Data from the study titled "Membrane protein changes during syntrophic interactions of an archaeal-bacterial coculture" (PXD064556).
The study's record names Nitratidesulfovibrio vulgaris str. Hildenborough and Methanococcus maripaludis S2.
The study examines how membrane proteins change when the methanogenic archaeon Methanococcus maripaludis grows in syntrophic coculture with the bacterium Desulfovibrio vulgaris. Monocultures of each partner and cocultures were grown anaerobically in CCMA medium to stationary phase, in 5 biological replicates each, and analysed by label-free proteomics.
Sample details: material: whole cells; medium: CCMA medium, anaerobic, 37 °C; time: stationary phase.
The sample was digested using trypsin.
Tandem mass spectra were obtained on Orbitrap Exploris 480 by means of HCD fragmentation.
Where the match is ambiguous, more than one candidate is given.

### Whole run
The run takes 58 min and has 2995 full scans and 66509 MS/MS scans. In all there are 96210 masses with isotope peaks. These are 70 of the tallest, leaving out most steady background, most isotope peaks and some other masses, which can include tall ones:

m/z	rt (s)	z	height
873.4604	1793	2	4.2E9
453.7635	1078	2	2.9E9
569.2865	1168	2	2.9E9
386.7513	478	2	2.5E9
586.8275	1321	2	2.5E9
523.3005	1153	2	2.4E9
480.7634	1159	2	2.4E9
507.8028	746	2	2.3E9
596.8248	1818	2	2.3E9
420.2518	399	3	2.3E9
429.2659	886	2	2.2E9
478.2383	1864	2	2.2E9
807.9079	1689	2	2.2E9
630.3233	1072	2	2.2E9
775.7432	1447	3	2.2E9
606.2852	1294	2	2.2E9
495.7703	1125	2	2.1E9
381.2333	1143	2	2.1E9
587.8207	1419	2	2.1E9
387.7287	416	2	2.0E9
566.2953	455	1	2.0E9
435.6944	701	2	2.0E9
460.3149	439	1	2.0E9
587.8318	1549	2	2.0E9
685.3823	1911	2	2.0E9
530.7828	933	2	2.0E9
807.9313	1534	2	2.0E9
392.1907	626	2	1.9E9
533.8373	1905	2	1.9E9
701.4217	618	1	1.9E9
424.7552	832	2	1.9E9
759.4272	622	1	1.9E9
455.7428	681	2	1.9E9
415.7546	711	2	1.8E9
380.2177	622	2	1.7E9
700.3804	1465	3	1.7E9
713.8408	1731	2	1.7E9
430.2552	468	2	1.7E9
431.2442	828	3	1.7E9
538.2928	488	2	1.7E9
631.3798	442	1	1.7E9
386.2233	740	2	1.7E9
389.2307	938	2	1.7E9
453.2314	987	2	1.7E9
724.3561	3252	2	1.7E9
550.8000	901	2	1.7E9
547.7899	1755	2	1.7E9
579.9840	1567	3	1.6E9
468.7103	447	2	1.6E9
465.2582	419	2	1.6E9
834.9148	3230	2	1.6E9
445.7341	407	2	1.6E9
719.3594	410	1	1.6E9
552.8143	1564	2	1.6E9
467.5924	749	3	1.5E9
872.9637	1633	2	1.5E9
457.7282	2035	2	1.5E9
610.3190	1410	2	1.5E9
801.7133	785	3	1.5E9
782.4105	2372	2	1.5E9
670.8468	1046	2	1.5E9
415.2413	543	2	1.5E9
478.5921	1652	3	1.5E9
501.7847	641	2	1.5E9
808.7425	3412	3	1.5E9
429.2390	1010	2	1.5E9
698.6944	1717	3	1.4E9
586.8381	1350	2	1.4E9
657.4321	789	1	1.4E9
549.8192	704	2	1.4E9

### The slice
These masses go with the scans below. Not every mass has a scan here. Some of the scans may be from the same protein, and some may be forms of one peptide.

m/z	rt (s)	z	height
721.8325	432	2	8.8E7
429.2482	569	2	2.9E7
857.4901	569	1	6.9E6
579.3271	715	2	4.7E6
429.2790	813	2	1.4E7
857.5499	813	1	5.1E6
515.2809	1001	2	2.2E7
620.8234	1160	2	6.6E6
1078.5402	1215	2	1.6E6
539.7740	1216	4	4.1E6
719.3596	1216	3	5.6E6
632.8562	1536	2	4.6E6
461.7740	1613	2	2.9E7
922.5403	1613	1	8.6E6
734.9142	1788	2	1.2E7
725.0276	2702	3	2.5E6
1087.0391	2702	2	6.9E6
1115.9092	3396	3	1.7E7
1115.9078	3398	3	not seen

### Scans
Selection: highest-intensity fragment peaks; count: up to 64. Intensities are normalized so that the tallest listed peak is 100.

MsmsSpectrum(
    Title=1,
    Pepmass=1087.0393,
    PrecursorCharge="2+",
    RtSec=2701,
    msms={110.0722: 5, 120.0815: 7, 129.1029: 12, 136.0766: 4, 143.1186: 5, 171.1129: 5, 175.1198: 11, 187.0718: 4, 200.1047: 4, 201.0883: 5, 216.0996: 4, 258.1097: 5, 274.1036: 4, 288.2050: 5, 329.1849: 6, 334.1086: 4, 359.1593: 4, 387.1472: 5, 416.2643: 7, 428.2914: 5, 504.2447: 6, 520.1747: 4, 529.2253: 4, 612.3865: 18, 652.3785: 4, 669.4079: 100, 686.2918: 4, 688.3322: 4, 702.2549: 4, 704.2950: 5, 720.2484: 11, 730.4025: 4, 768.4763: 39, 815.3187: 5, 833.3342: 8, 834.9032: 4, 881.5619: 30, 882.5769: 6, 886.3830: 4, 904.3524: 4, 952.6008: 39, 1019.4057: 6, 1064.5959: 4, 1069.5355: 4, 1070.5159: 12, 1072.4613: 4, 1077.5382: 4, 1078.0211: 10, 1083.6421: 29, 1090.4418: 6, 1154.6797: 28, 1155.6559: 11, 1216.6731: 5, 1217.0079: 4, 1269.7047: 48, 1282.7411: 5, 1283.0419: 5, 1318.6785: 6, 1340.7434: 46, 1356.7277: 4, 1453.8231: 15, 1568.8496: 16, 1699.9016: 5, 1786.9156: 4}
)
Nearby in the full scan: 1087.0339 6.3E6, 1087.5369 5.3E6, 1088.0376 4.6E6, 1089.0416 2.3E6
Best match: AEGESMDLADAMALVGPVQIR [0.99]
Ion assignments:
175.12 → y1
288.21 → y2
416.26 → y3
612.39 → y5
669.41 → y6
768.48 → y7
881.56 → y8
952.60 → y9
1083.64 → y10
1154.68 → y11
1269.70 → y12
1340.74 → y13
1453.82 → y14
1568.85 → y15
1699.90 → y16
1786.92 → y17
201.09 → b2
258.11 → b3
720.25 → b7
833.33 → b8
1019.41 → b10
1090.44 → b11
652.38 → y6-NH3
187.07 → int. EG
274.10 → int. GES
334.11 → int. SMD

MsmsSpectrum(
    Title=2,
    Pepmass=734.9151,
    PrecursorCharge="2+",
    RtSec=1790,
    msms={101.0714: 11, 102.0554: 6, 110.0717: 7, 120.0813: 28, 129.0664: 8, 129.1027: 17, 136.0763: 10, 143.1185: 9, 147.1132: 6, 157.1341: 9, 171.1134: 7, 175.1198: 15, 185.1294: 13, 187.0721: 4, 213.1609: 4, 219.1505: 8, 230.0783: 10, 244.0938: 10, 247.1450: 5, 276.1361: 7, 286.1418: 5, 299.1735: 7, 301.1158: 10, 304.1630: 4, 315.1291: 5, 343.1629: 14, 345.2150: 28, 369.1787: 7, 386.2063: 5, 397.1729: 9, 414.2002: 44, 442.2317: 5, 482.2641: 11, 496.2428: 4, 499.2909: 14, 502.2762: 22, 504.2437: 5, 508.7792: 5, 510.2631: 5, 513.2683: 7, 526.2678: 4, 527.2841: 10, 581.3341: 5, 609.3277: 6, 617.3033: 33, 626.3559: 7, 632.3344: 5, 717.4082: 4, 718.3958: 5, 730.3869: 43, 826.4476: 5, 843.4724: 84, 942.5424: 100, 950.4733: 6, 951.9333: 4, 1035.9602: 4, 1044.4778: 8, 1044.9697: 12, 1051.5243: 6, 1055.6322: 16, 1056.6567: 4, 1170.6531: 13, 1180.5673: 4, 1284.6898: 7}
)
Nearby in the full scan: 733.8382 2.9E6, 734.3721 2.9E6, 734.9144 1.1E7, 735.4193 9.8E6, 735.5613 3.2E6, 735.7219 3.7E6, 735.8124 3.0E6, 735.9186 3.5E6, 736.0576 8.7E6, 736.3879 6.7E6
Best match: LANDIVLIDANAAR [0.99]
Ion assignments:
175.12 → y1
502.28 → y5
617.30 → y6
730.39 → y7
843.47 → y8
942.54 → y9
1055.63 → y10
1170.65 → y11
1284.69 → y12
185.13 → b2
299.17 → b3
414.20 → b4
527.28 → b5
626.36 → b6
826.45 → y8-NH3
397.17 → b4-NH3
510.26 → b5-NH3
609.33 → b6-NH3
157.13 → a2
386.21 → a4
499.29 → a5
187.07 → int. DA
213.16 → int. IV
230.08 → int. ND
301.12 → int. AND
343.16 → int. NDI
442.23 → int. NDIV

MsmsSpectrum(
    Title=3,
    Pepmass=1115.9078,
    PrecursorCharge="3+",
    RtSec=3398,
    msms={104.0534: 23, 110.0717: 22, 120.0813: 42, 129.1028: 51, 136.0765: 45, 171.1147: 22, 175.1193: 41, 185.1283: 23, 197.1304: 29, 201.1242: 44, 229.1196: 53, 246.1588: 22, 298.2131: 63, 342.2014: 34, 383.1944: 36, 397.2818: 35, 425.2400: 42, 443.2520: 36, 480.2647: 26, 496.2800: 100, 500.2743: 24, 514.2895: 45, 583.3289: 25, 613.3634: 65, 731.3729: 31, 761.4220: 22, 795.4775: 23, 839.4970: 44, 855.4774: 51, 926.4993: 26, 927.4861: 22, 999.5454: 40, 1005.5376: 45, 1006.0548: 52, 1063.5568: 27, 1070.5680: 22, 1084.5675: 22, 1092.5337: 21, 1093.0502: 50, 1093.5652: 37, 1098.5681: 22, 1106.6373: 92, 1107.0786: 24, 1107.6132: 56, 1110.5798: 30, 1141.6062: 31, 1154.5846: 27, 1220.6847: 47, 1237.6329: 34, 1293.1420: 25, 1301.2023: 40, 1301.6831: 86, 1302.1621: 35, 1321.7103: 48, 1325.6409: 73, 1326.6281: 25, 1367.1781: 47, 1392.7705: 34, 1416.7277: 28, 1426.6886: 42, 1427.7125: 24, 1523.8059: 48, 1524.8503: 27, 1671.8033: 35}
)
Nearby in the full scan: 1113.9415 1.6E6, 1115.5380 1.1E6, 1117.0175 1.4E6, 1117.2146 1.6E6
Best match: DILTAVMQYADDPLYIMATNPVDVLTHVAR [0.99]
Ion assignments:
175.12 → y1
246.16 → y2
583.33 → y5
795.48 → y7
1106.64 → y10
1220.68 → y11
1321.71 → y12
1392.77 → y13
1523.81 → y14
1005.54 → y18²⁺
1237.63 → y22²⁺
1367.18 → y24²⁺
1416.73 → y25²⁺
229.12 → b2
342.20 → b3
443.25 → b4
514.29 → b5
613.36 → b6
1293.14 → y23-NH3²⁺
425.24 → b4-H2O
496.28 → b5-H2O
201.12 → a2
171.11 → int. AV
197.13 → int. PV
104.05 → imm M
110.07 → imm H
136.08 → imm Y
Further peaks fit a co-eluting peptide: ALIVYGSTTGNTEYTAETIAR, 2+, precursor 1116.07. Ions: b2 185.13, b3 298.21, b4 397.28, y7 761.42, y12 1325.64, y13 1426.69

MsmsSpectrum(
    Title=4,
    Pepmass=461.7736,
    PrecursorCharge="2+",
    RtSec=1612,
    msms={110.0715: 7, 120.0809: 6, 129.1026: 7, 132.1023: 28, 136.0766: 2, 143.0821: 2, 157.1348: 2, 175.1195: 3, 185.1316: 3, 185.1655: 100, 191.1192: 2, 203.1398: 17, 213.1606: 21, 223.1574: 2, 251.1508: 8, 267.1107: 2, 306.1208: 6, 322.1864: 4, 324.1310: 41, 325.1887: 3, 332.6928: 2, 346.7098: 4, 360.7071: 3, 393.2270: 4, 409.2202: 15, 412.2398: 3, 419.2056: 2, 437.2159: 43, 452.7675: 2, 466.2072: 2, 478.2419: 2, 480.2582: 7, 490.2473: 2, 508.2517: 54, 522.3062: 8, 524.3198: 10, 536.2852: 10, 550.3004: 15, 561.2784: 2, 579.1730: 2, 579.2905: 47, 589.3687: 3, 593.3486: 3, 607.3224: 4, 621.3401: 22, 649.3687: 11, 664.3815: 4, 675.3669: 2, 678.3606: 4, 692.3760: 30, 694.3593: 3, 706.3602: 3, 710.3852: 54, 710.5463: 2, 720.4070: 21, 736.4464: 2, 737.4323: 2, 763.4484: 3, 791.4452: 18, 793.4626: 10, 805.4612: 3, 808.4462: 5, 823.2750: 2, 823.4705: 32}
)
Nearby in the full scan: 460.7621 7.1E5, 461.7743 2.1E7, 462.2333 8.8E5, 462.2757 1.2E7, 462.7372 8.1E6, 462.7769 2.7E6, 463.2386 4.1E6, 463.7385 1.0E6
Best match: VLGEHLAAL [0.99]
Ion assignments:
132.10 → y1
203.14 → y2
524.32 → y5
710.39 → y7
823.47 → y8
412.24 → y8²⁺
213.16 → b2
536.29 → b5
649.37 → b6
325.19 → b6²⁺
720.41 → b7
360.71 → b7²⁺
791.45 → b8
692.38 → y7-H2O
805.46 → y8-H2O
185.17 → a2
763.45 → a8
452.77 → precursor-H2O²⁺
143.08 → int. AA
223.16 → int. HL-CO
251.15 → int. HL
267.11 → int. EH
306.12 → int. GEH-H2O
322.19 → int. HLA
324.13 → int. GEH
393.23 → int. HLAA
437.22 → int. LGEH
110.07 → imm H

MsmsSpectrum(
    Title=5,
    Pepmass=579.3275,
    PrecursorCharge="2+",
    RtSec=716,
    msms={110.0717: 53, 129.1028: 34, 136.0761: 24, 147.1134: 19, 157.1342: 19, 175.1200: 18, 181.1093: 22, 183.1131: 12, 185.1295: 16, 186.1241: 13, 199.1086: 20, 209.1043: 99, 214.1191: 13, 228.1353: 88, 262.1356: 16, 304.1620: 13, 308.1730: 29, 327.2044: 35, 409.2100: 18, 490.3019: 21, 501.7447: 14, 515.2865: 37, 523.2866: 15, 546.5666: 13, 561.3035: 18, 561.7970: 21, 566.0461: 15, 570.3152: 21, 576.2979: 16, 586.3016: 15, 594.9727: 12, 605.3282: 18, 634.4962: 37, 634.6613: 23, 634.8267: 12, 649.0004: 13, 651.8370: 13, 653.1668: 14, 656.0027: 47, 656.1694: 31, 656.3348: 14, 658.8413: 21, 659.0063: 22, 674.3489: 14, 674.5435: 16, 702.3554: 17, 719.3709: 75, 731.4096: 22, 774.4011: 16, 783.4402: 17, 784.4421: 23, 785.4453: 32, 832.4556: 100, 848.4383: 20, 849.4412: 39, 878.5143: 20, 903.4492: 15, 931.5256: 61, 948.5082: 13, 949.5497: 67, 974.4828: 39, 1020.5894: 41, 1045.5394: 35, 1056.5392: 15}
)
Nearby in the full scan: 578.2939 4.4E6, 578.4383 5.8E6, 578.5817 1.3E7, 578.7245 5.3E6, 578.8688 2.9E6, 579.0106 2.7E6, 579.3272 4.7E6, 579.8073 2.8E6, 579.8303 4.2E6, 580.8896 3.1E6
Best match: HAAYEIIGRK [0.90]
Ion assignments:
147.11 → y1
878.51 → y7
949.55 → y8
1020.59 → y9
209.10 → b2
129.10 → y1-H2O
181.11 → a2
110.07 → imm H
136.08 → imm Y

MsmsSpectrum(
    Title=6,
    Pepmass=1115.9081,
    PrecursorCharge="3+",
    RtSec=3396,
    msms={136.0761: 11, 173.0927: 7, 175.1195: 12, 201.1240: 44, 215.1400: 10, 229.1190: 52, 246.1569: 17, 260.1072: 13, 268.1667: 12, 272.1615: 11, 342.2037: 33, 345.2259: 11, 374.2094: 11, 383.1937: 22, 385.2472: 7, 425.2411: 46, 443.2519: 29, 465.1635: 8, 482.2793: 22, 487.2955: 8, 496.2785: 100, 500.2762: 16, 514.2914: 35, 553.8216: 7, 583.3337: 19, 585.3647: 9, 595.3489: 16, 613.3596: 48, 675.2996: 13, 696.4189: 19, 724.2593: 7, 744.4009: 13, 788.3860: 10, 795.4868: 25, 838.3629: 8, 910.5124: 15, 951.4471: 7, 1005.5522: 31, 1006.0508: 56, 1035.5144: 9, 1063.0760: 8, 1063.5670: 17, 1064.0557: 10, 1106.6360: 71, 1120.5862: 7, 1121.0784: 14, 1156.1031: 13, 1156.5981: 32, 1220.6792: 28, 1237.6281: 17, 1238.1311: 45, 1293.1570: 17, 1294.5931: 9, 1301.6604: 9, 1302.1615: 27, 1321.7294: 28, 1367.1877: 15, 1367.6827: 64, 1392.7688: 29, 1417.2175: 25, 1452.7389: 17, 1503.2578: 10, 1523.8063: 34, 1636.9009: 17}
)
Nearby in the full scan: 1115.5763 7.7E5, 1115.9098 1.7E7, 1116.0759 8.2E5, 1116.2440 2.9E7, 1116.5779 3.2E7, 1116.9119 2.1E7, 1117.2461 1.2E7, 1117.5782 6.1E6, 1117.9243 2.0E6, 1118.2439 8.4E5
Same precursor as scan 3 and at about the same time. Recurring here: that scan's y10, y11, y12, y13, y14, y18²⁺, y22²⁺ and y24²⁺.
Best match: DILTAVMQYADDPLYIMATNPVDVLTHVAR [0.99]
Ion assignments:
175.12 → y1
246.16 → y2
345.23 → y3
583.33 → y5
696.42 → y6
795.49 → y7
910.51 → y8
1106.64 → y10
553.82 → y10²⁺
1220.68 → y11
1321.73 → y12
1392.77 → y13
1523.81 → y14
1636.90 → y15
1005.55 → y18²⁺
1120.59 → y20²⁺
1156.10 → y21²⁺
1237.63 → y22²⁺
1301.66 → y23²⁺
1367.19 → y24²⁺
229.12 → b2
342.20 → b3
443.25 → b4
514.29 → b5
613.36 → b6
744.40 → b7
1035.51 → b9
425.24 → b4-H2O
496.28 → b5-H2O
595.35 → b6-H2O
201.12 → a2
585.36 → a6
173.09 → int. TA
215.14 → int. LT
260.11 → int. MQ
272.16 → int. TAV
374.21 → int. PLY
385.25 → int. LTAV
465.16 → int. YADD
487.30 → int. PLYI
136.08 → imm Y
1006.05 → y18²⁺ 13C
1121.08 → y20²⁺ 13C
1156.60 → y21²⁺ 13C
1238.13 → y22²⁺ 13C

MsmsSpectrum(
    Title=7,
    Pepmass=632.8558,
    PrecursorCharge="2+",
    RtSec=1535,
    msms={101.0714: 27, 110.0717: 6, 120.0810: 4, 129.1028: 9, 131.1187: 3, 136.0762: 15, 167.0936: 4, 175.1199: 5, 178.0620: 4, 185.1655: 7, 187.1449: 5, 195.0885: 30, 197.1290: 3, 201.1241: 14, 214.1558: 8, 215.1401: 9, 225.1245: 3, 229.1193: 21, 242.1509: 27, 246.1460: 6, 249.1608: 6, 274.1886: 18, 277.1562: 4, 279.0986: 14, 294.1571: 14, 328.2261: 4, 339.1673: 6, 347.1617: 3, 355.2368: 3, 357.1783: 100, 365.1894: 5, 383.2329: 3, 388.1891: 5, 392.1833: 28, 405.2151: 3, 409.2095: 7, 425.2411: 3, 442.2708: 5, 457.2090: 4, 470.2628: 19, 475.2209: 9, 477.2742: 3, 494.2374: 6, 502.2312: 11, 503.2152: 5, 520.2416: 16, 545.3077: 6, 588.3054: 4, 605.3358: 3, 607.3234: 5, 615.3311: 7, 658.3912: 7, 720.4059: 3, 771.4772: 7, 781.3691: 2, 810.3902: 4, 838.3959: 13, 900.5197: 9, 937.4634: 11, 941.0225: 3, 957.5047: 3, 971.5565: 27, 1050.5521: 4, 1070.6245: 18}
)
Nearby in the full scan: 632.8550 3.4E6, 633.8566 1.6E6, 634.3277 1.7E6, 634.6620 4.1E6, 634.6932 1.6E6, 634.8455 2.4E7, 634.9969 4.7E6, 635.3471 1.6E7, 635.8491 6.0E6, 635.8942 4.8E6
Best match: GHVAEILGVDVR [0.99]
Ion assignments:
175.12 → y1
274.19 → y2
545.31 → y5
658.39 → y6
771.48 → y7
900.52 → y8
971.56 → y9
1070.62 → y10
195.09 → b2
294.16 → b3
494.24 → b5
607.32 → b6
720.41 → b7
477.27 → y9-H2O²⁺
167.09 → a2
110.07 → imm H

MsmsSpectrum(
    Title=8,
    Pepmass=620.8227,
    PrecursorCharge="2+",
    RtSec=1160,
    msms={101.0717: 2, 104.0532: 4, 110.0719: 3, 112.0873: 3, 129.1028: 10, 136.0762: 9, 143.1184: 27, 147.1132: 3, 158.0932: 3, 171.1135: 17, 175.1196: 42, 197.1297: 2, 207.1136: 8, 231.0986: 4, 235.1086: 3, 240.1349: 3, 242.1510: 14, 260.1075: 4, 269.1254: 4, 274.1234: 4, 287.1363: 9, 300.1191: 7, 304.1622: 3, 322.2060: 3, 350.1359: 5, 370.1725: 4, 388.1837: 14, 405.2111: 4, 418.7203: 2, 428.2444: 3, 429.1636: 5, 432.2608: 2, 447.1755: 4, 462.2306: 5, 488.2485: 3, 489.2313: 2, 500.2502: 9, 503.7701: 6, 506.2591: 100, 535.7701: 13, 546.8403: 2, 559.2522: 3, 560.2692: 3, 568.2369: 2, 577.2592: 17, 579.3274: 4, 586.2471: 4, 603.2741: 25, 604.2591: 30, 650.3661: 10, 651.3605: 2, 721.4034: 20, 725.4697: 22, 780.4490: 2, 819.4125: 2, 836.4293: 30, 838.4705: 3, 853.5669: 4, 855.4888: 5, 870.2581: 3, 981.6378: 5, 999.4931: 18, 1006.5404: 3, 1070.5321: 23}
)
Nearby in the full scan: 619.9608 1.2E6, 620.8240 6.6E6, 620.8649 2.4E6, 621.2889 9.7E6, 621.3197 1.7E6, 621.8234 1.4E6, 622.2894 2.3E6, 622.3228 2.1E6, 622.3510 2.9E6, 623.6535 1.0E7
Best match: GIAYDAAFREK [0.99]
Ion assignments:
147.11 → y1
432.26 → y3
579.33 → y4
650.37 → y5
721.40 → y6
836.43 → y7
418.72 → y7²⁺
999.49 → y8
500.25 → y8²⁺
1070.53 → y9
535.77 → y9²⁺
171.11 → b2
242.15 → b3
405.21 → b4
129.10 → y1-H2O
143.12 → a2
350.14 → int. AYD
112.09 → imm R-NH3
136.08 → imm Y

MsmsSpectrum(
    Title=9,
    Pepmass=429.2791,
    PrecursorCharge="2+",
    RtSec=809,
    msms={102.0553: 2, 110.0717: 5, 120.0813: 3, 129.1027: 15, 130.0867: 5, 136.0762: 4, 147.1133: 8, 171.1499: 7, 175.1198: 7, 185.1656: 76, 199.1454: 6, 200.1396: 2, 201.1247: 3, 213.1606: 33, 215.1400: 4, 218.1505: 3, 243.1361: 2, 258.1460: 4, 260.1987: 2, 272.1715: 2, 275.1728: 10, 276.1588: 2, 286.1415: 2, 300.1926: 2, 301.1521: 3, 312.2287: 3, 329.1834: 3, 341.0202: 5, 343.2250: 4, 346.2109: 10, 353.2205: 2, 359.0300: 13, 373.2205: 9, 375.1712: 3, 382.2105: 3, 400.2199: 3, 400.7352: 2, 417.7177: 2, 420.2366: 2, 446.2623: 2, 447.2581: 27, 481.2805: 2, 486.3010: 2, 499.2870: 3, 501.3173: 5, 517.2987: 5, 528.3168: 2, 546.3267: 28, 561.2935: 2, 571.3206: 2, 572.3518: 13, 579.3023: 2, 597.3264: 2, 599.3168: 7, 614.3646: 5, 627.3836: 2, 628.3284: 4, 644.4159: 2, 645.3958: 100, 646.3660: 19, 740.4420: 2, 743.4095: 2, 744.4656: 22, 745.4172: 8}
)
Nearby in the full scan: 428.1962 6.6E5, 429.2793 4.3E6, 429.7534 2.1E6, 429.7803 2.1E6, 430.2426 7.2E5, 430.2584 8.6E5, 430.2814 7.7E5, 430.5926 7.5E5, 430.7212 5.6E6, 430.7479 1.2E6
Best match: IVVVTAGAK [0.99]
Ion assignments:
147.11 → y1
218.15 → y2
275.17 → y3
346.21 → y4
447.26 → y5
546.33 → y6
645.40 → y7
744.47 → y8
213.16 → b2
312.23 → b3
129.10 → y1-H2O
130.09 → y1-NH3
200.14 → y2-H2O
201.12 → y2-NH3
258.15 → y3-NH3
329.18 → y4-NH3
528.32 → y6-H2O
627.38 → y7-H2O
185.17 → a2
171.15 → int. VV-CO
199.15 → int. VV
300.19 → int. VVT
301.15 → int. TAGA

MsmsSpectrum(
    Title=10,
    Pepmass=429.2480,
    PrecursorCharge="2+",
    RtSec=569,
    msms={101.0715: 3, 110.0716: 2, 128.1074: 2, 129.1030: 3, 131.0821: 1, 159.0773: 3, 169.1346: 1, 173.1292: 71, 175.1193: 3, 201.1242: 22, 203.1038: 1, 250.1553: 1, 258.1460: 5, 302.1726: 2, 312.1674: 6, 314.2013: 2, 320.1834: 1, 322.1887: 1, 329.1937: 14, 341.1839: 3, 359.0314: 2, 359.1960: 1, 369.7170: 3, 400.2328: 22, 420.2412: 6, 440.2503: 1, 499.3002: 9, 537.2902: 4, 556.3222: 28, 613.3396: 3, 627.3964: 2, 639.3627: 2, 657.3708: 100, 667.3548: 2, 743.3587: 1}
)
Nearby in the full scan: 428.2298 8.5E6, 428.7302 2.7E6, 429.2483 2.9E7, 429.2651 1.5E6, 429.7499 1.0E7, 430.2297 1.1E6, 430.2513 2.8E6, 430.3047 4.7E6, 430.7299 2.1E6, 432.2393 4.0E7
Best match: TVTGVAPGR [0.99]
Ion assignments:
175.12 → y1
329.19 → y3
400.23 → y4
499.30 → y5
250.16 → y5²⁺
556.32 → y6
657.37 → y7
201.12 → b2
302.17 → b3
359.20 → b4
312.17 → y3-NH3
639.36 → y7-H2O
320.18 → y7-H2O²⁺
369.72 → y8-H2O²⁺
341.18 → b4-H2O
440.25 → b5-H2O
173.13 → a2
420.24 → precursor-H2O²⁺
131.08 → int. TG-CO
159.08 → int. TG
258.15 → int. VTG

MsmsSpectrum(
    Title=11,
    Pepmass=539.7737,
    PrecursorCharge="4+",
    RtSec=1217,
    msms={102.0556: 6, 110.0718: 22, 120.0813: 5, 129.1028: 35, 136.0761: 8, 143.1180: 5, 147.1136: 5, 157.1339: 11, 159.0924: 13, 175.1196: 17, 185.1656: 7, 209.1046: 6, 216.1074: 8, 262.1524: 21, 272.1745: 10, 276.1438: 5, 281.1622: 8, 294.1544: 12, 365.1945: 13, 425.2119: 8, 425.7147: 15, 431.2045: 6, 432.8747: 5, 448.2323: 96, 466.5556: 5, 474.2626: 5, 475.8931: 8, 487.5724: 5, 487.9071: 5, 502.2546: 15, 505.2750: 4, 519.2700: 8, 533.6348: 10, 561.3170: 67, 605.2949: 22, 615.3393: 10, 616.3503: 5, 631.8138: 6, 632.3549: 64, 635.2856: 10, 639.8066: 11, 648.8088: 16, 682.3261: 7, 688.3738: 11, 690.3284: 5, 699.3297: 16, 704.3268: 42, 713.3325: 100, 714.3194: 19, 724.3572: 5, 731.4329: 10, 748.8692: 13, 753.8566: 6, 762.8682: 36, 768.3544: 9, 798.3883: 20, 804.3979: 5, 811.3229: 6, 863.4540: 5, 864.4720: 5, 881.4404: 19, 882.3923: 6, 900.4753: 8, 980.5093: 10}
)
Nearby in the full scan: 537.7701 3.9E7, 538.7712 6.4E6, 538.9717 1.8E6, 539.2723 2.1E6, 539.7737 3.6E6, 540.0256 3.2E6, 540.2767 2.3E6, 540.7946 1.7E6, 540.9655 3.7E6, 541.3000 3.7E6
Best match: GVHAHIVGEHGDSEVALWSR [0.99]
Ion assignments:
175.12 → y1
262.15 → y2
448.23 → y3
561.32 → y4
281.16 → y4²⁺
632.35 → y5
294.15 → b3
365.19 → b4
502.25 → b5
615.34 → b6
900.48 → b9
519.27 → b10²⁺
605.29 → b12²⁺
648.81 → b13²⁺
432.87 → b13³⁺
713.33 → b14²⁺
475.89 → b14³⁺
762.87 → b15²⁺
798.39 → b16²⁺
431.20 → y3-NH3
216.11 → y3-NH3²⁺
276.14 → b3-H2O
639.81 → b13-H2O²⁺
704.33 → b14-H2O²⁺
753.86 → b15-H2O²⁺
129.10 → a2
474.26 → a5
209.10 → int. HA
102.06 → imm E
110.07 → imm H
159.09 → imm W

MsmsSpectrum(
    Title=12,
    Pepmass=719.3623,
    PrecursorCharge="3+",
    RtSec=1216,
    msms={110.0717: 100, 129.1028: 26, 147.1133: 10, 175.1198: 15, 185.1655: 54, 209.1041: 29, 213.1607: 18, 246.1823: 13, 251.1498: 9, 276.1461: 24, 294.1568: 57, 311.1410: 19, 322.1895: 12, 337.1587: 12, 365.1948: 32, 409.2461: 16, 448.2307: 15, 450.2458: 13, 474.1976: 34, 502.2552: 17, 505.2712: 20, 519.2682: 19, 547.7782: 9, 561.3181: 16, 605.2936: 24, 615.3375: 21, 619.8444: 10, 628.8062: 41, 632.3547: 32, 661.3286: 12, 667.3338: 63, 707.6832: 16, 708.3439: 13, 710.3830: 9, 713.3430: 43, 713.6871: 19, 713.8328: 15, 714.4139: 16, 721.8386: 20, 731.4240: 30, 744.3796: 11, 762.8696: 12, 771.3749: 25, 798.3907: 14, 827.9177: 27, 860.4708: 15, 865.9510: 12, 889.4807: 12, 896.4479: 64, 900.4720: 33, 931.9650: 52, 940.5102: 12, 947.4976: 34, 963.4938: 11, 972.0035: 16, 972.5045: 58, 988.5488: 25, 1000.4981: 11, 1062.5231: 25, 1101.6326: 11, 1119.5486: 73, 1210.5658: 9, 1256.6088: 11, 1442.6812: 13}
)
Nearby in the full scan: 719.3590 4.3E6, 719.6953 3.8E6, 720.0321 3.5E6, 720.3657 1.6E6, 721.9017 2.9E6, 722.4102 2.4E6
The same neutral mass as scan 11, in a different charge state and at about the same time. Recurring here: that scan's b12²⁺, b14²⁺, b15²⁺, b16²⁺, y1, y3, y4 and y5.
Best match: GVHAHIVGEHGDSEVALWSR [0.99]
Ion assignments:
175.12 → y1
448.23 → y3
561.32 → y4
632.35 → y5
731.42 → y6
860.47 → y7
947.50 → y8
1062.52 → y9
1119.55 → y10
1256.61 → y11
628.81 → y11²⁺
1442.68 → y13
721.84 → y13²⁺
771.37 → y14²⁺
827.92 → y15²⁺
896.45 → y16²⁺
931.97 → y17²⁺
1000.50 → y18²⁺
667.33 → y18³⁺
294.16 → b3
365.19 → b4
502.26 → b5
615.34 → b6
714.41 → b7
900.47 → b9
519.27 → b10²⁺
547.78 → b11²⁺
605.29 → b12²⁺
713.34 → b14²⁺
762.87 → b15²⁺
798.39 → b16²⁺
276.15 → b3-H2O
129.10 → a2
713.69 → precursor-NH3³⁺
185.17 → int. IV-CO
209.10 → int. HA
213.16 → int. IV
251.15 → int. HI
322.19 → int. AHI
110.07 → imm H

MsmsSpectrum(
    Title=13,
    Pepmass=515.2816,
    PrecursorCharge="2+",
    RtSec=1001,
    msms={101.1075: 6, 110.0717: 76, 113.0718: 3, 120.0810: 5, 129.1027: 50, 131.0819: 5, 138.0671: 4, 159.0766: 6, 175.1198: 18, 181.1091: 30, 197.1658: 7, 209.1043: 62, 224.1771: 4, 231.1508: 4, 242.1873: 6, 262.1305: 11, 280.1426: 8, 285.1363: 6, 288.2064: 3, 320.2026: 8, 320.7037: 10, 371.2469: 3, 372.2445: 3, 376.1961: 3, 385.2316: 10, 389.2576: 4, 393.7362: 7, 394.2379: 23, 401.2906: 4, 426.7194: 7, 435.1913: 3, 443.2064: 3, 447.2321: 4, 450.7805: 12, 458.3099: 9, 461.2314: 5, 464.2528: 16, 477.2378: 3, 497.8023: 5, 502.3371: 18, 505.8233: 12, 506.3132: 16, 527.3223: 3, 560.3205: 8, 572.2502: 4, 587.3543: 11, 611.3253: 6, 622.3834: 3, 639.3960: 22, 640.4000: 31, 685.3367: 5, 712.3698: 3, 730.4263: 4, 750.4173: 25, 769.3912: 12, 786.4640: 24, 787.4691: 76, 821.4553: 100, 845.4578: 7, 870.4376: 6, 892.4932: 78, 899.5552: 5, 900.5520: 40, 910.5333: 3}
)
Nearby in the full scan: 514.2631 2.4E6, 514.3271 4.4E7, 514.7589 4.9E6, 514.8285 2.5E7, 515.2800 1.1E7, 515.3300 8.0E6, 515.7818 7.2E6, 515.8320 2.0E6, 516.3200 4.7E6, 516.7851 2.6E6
Against scan 5, this peptide measures about 128.09 Da lighter. The peaks in common include scan 5's b2. Moved by the same mass: that scan's y7 to 750.42 (y6 here), y8 to 821.46 (y7 here), y9 to 892.49 (y8 here).
Best match: HAAYEIIGR [0.99]
Ion assignments:
175.12 → y1
458.31 → y4
587.35 → y5
750.42 → y6
821.46 → y7
892.49 → y8
209.10 → b2
280.14 → b3
443.21 → b4
572.25 → b5
685.34 → b6
262.13 → b3-H2O
181.11 → a2
435.19 → int. AAYE
477.24 → int. AYEI
110.07 → imm H
Further peaks fit a co-eluting peptide: KLFHTLLR, 2+, precursor 514.33. Ions: b2 242.19, y2 288.21, b3 389.26, y3 401.29, y4 502.34, y5 639.40, y6 786.46, y7 899.56

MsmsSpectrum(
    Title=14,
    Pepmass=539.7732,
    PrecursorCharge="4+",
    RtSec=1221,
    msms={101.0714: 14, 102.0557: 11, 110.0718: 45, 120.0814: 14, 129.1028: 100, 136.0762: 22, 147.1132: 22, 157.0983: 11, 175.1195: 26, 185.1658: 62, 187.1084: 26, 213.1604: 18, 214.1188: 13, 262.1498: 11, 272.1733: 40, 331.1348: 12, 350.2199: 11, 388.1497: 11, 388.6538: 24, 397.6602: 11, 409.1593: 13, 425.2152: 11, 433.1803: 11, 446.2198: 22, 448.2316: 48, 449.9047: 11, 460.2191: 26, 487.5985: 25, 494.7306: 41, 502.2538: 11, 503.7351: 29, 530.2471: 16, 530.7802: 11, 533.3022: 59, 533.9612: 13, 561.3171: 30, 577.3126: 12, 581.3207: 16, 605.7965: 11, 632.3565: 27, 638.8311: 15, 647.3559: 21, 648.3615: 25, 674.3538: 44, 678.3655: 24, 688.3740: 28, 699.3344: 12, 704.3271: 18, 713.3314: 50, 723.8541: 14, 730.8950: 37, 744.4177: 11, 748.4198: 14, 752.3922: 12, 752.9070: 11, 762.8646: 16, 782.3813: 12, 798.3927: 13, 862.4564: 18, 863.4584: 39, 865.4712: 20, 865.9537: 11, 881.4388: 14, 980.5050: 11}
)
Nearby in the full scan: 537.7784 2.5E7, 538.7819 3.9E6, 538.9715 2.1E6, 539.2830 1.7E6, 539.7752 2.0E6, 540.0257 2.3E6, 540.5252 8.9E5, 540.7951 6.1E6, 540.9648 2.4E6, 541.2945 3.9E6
Same neutral mass as scan 12, in a different charge state and at about the same time. Shared peaks include scan 12's b5, b14²⁺, b15²⁺, b16²⁺, y1, y3, y4 and y5.
Best match: GVHAHIVGEHGDSEVALWSR [0.90]
Ion assignments:
175.12 → y1
262.15 → y2
448.23 → y3
561.32 → y4
632.36 → y5
157.10 → b2
502.25 → b5
713.33 → b14²⁺
762.86 → b15²⁺
798.39 → b16²⁺
704.33 → b14-H2O²⁺
129.10 → a2
350.22 → int. HIV
102.06 → imm E
110.07 → imm H

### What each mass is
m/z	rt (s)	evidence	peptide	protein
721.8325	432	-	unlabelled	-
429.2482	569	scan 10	TVTGVAPGR	ldh
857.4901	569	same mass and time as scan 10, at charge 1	TVTGVAPGR	ldh
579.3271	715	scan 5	HAAYEIIGRK	ldh
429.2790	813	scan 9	IVVVTAGAK	ldh
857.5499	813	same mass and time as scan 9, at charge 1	IVVVTAGAK	ldh
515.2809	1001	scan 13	HAAYEIIGR	ldh
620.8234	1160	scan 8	GIAYDAAFREK	ldh
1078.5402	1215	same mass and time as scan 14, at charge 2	GVHAHIVGEHGDSEVALWSR	ldh
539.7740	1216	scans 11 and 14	GVHAHIVGEHGDSEVALWSR	ldh
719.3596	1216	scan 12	GVHAHIVGEHGDSEVALWSR	ldh
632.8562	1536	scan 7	GHVAEILGVDVR	ldh
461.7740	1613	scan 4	VLGEHLAAL	ldh
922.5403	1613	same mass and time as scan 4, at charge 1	VLGEHLAAL	ldh
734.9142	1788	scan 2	LANDIVLIDANAAR	ldh
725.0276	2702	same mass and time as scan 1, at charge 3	AEGESMDLADAMALVGPVQIR	ldh
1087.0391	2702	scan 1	AEGESMDLADAMALVGPVQIR	ldh
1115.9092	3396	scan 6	DILTAVMQYADDPLYIMATNPVDVLTHVAR	ldh
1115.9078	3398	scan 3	DILTAVMQYADDPLYIMATNPVDVLTHVAR	ldh

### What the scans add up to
- Scans 1, 2, 3, 4, 5, 6, 7, 8, 9, 10, 11, 12, 13 and 14: 11 peptides of L-lactate dehydrogenase (ldh, P62051, Nitratidesulfovibrio vulgaris). These scans cover residues 25-59, 71-79, 99-137, 152-183, 199-209, 216-225 and 301-309 of its 309 residues.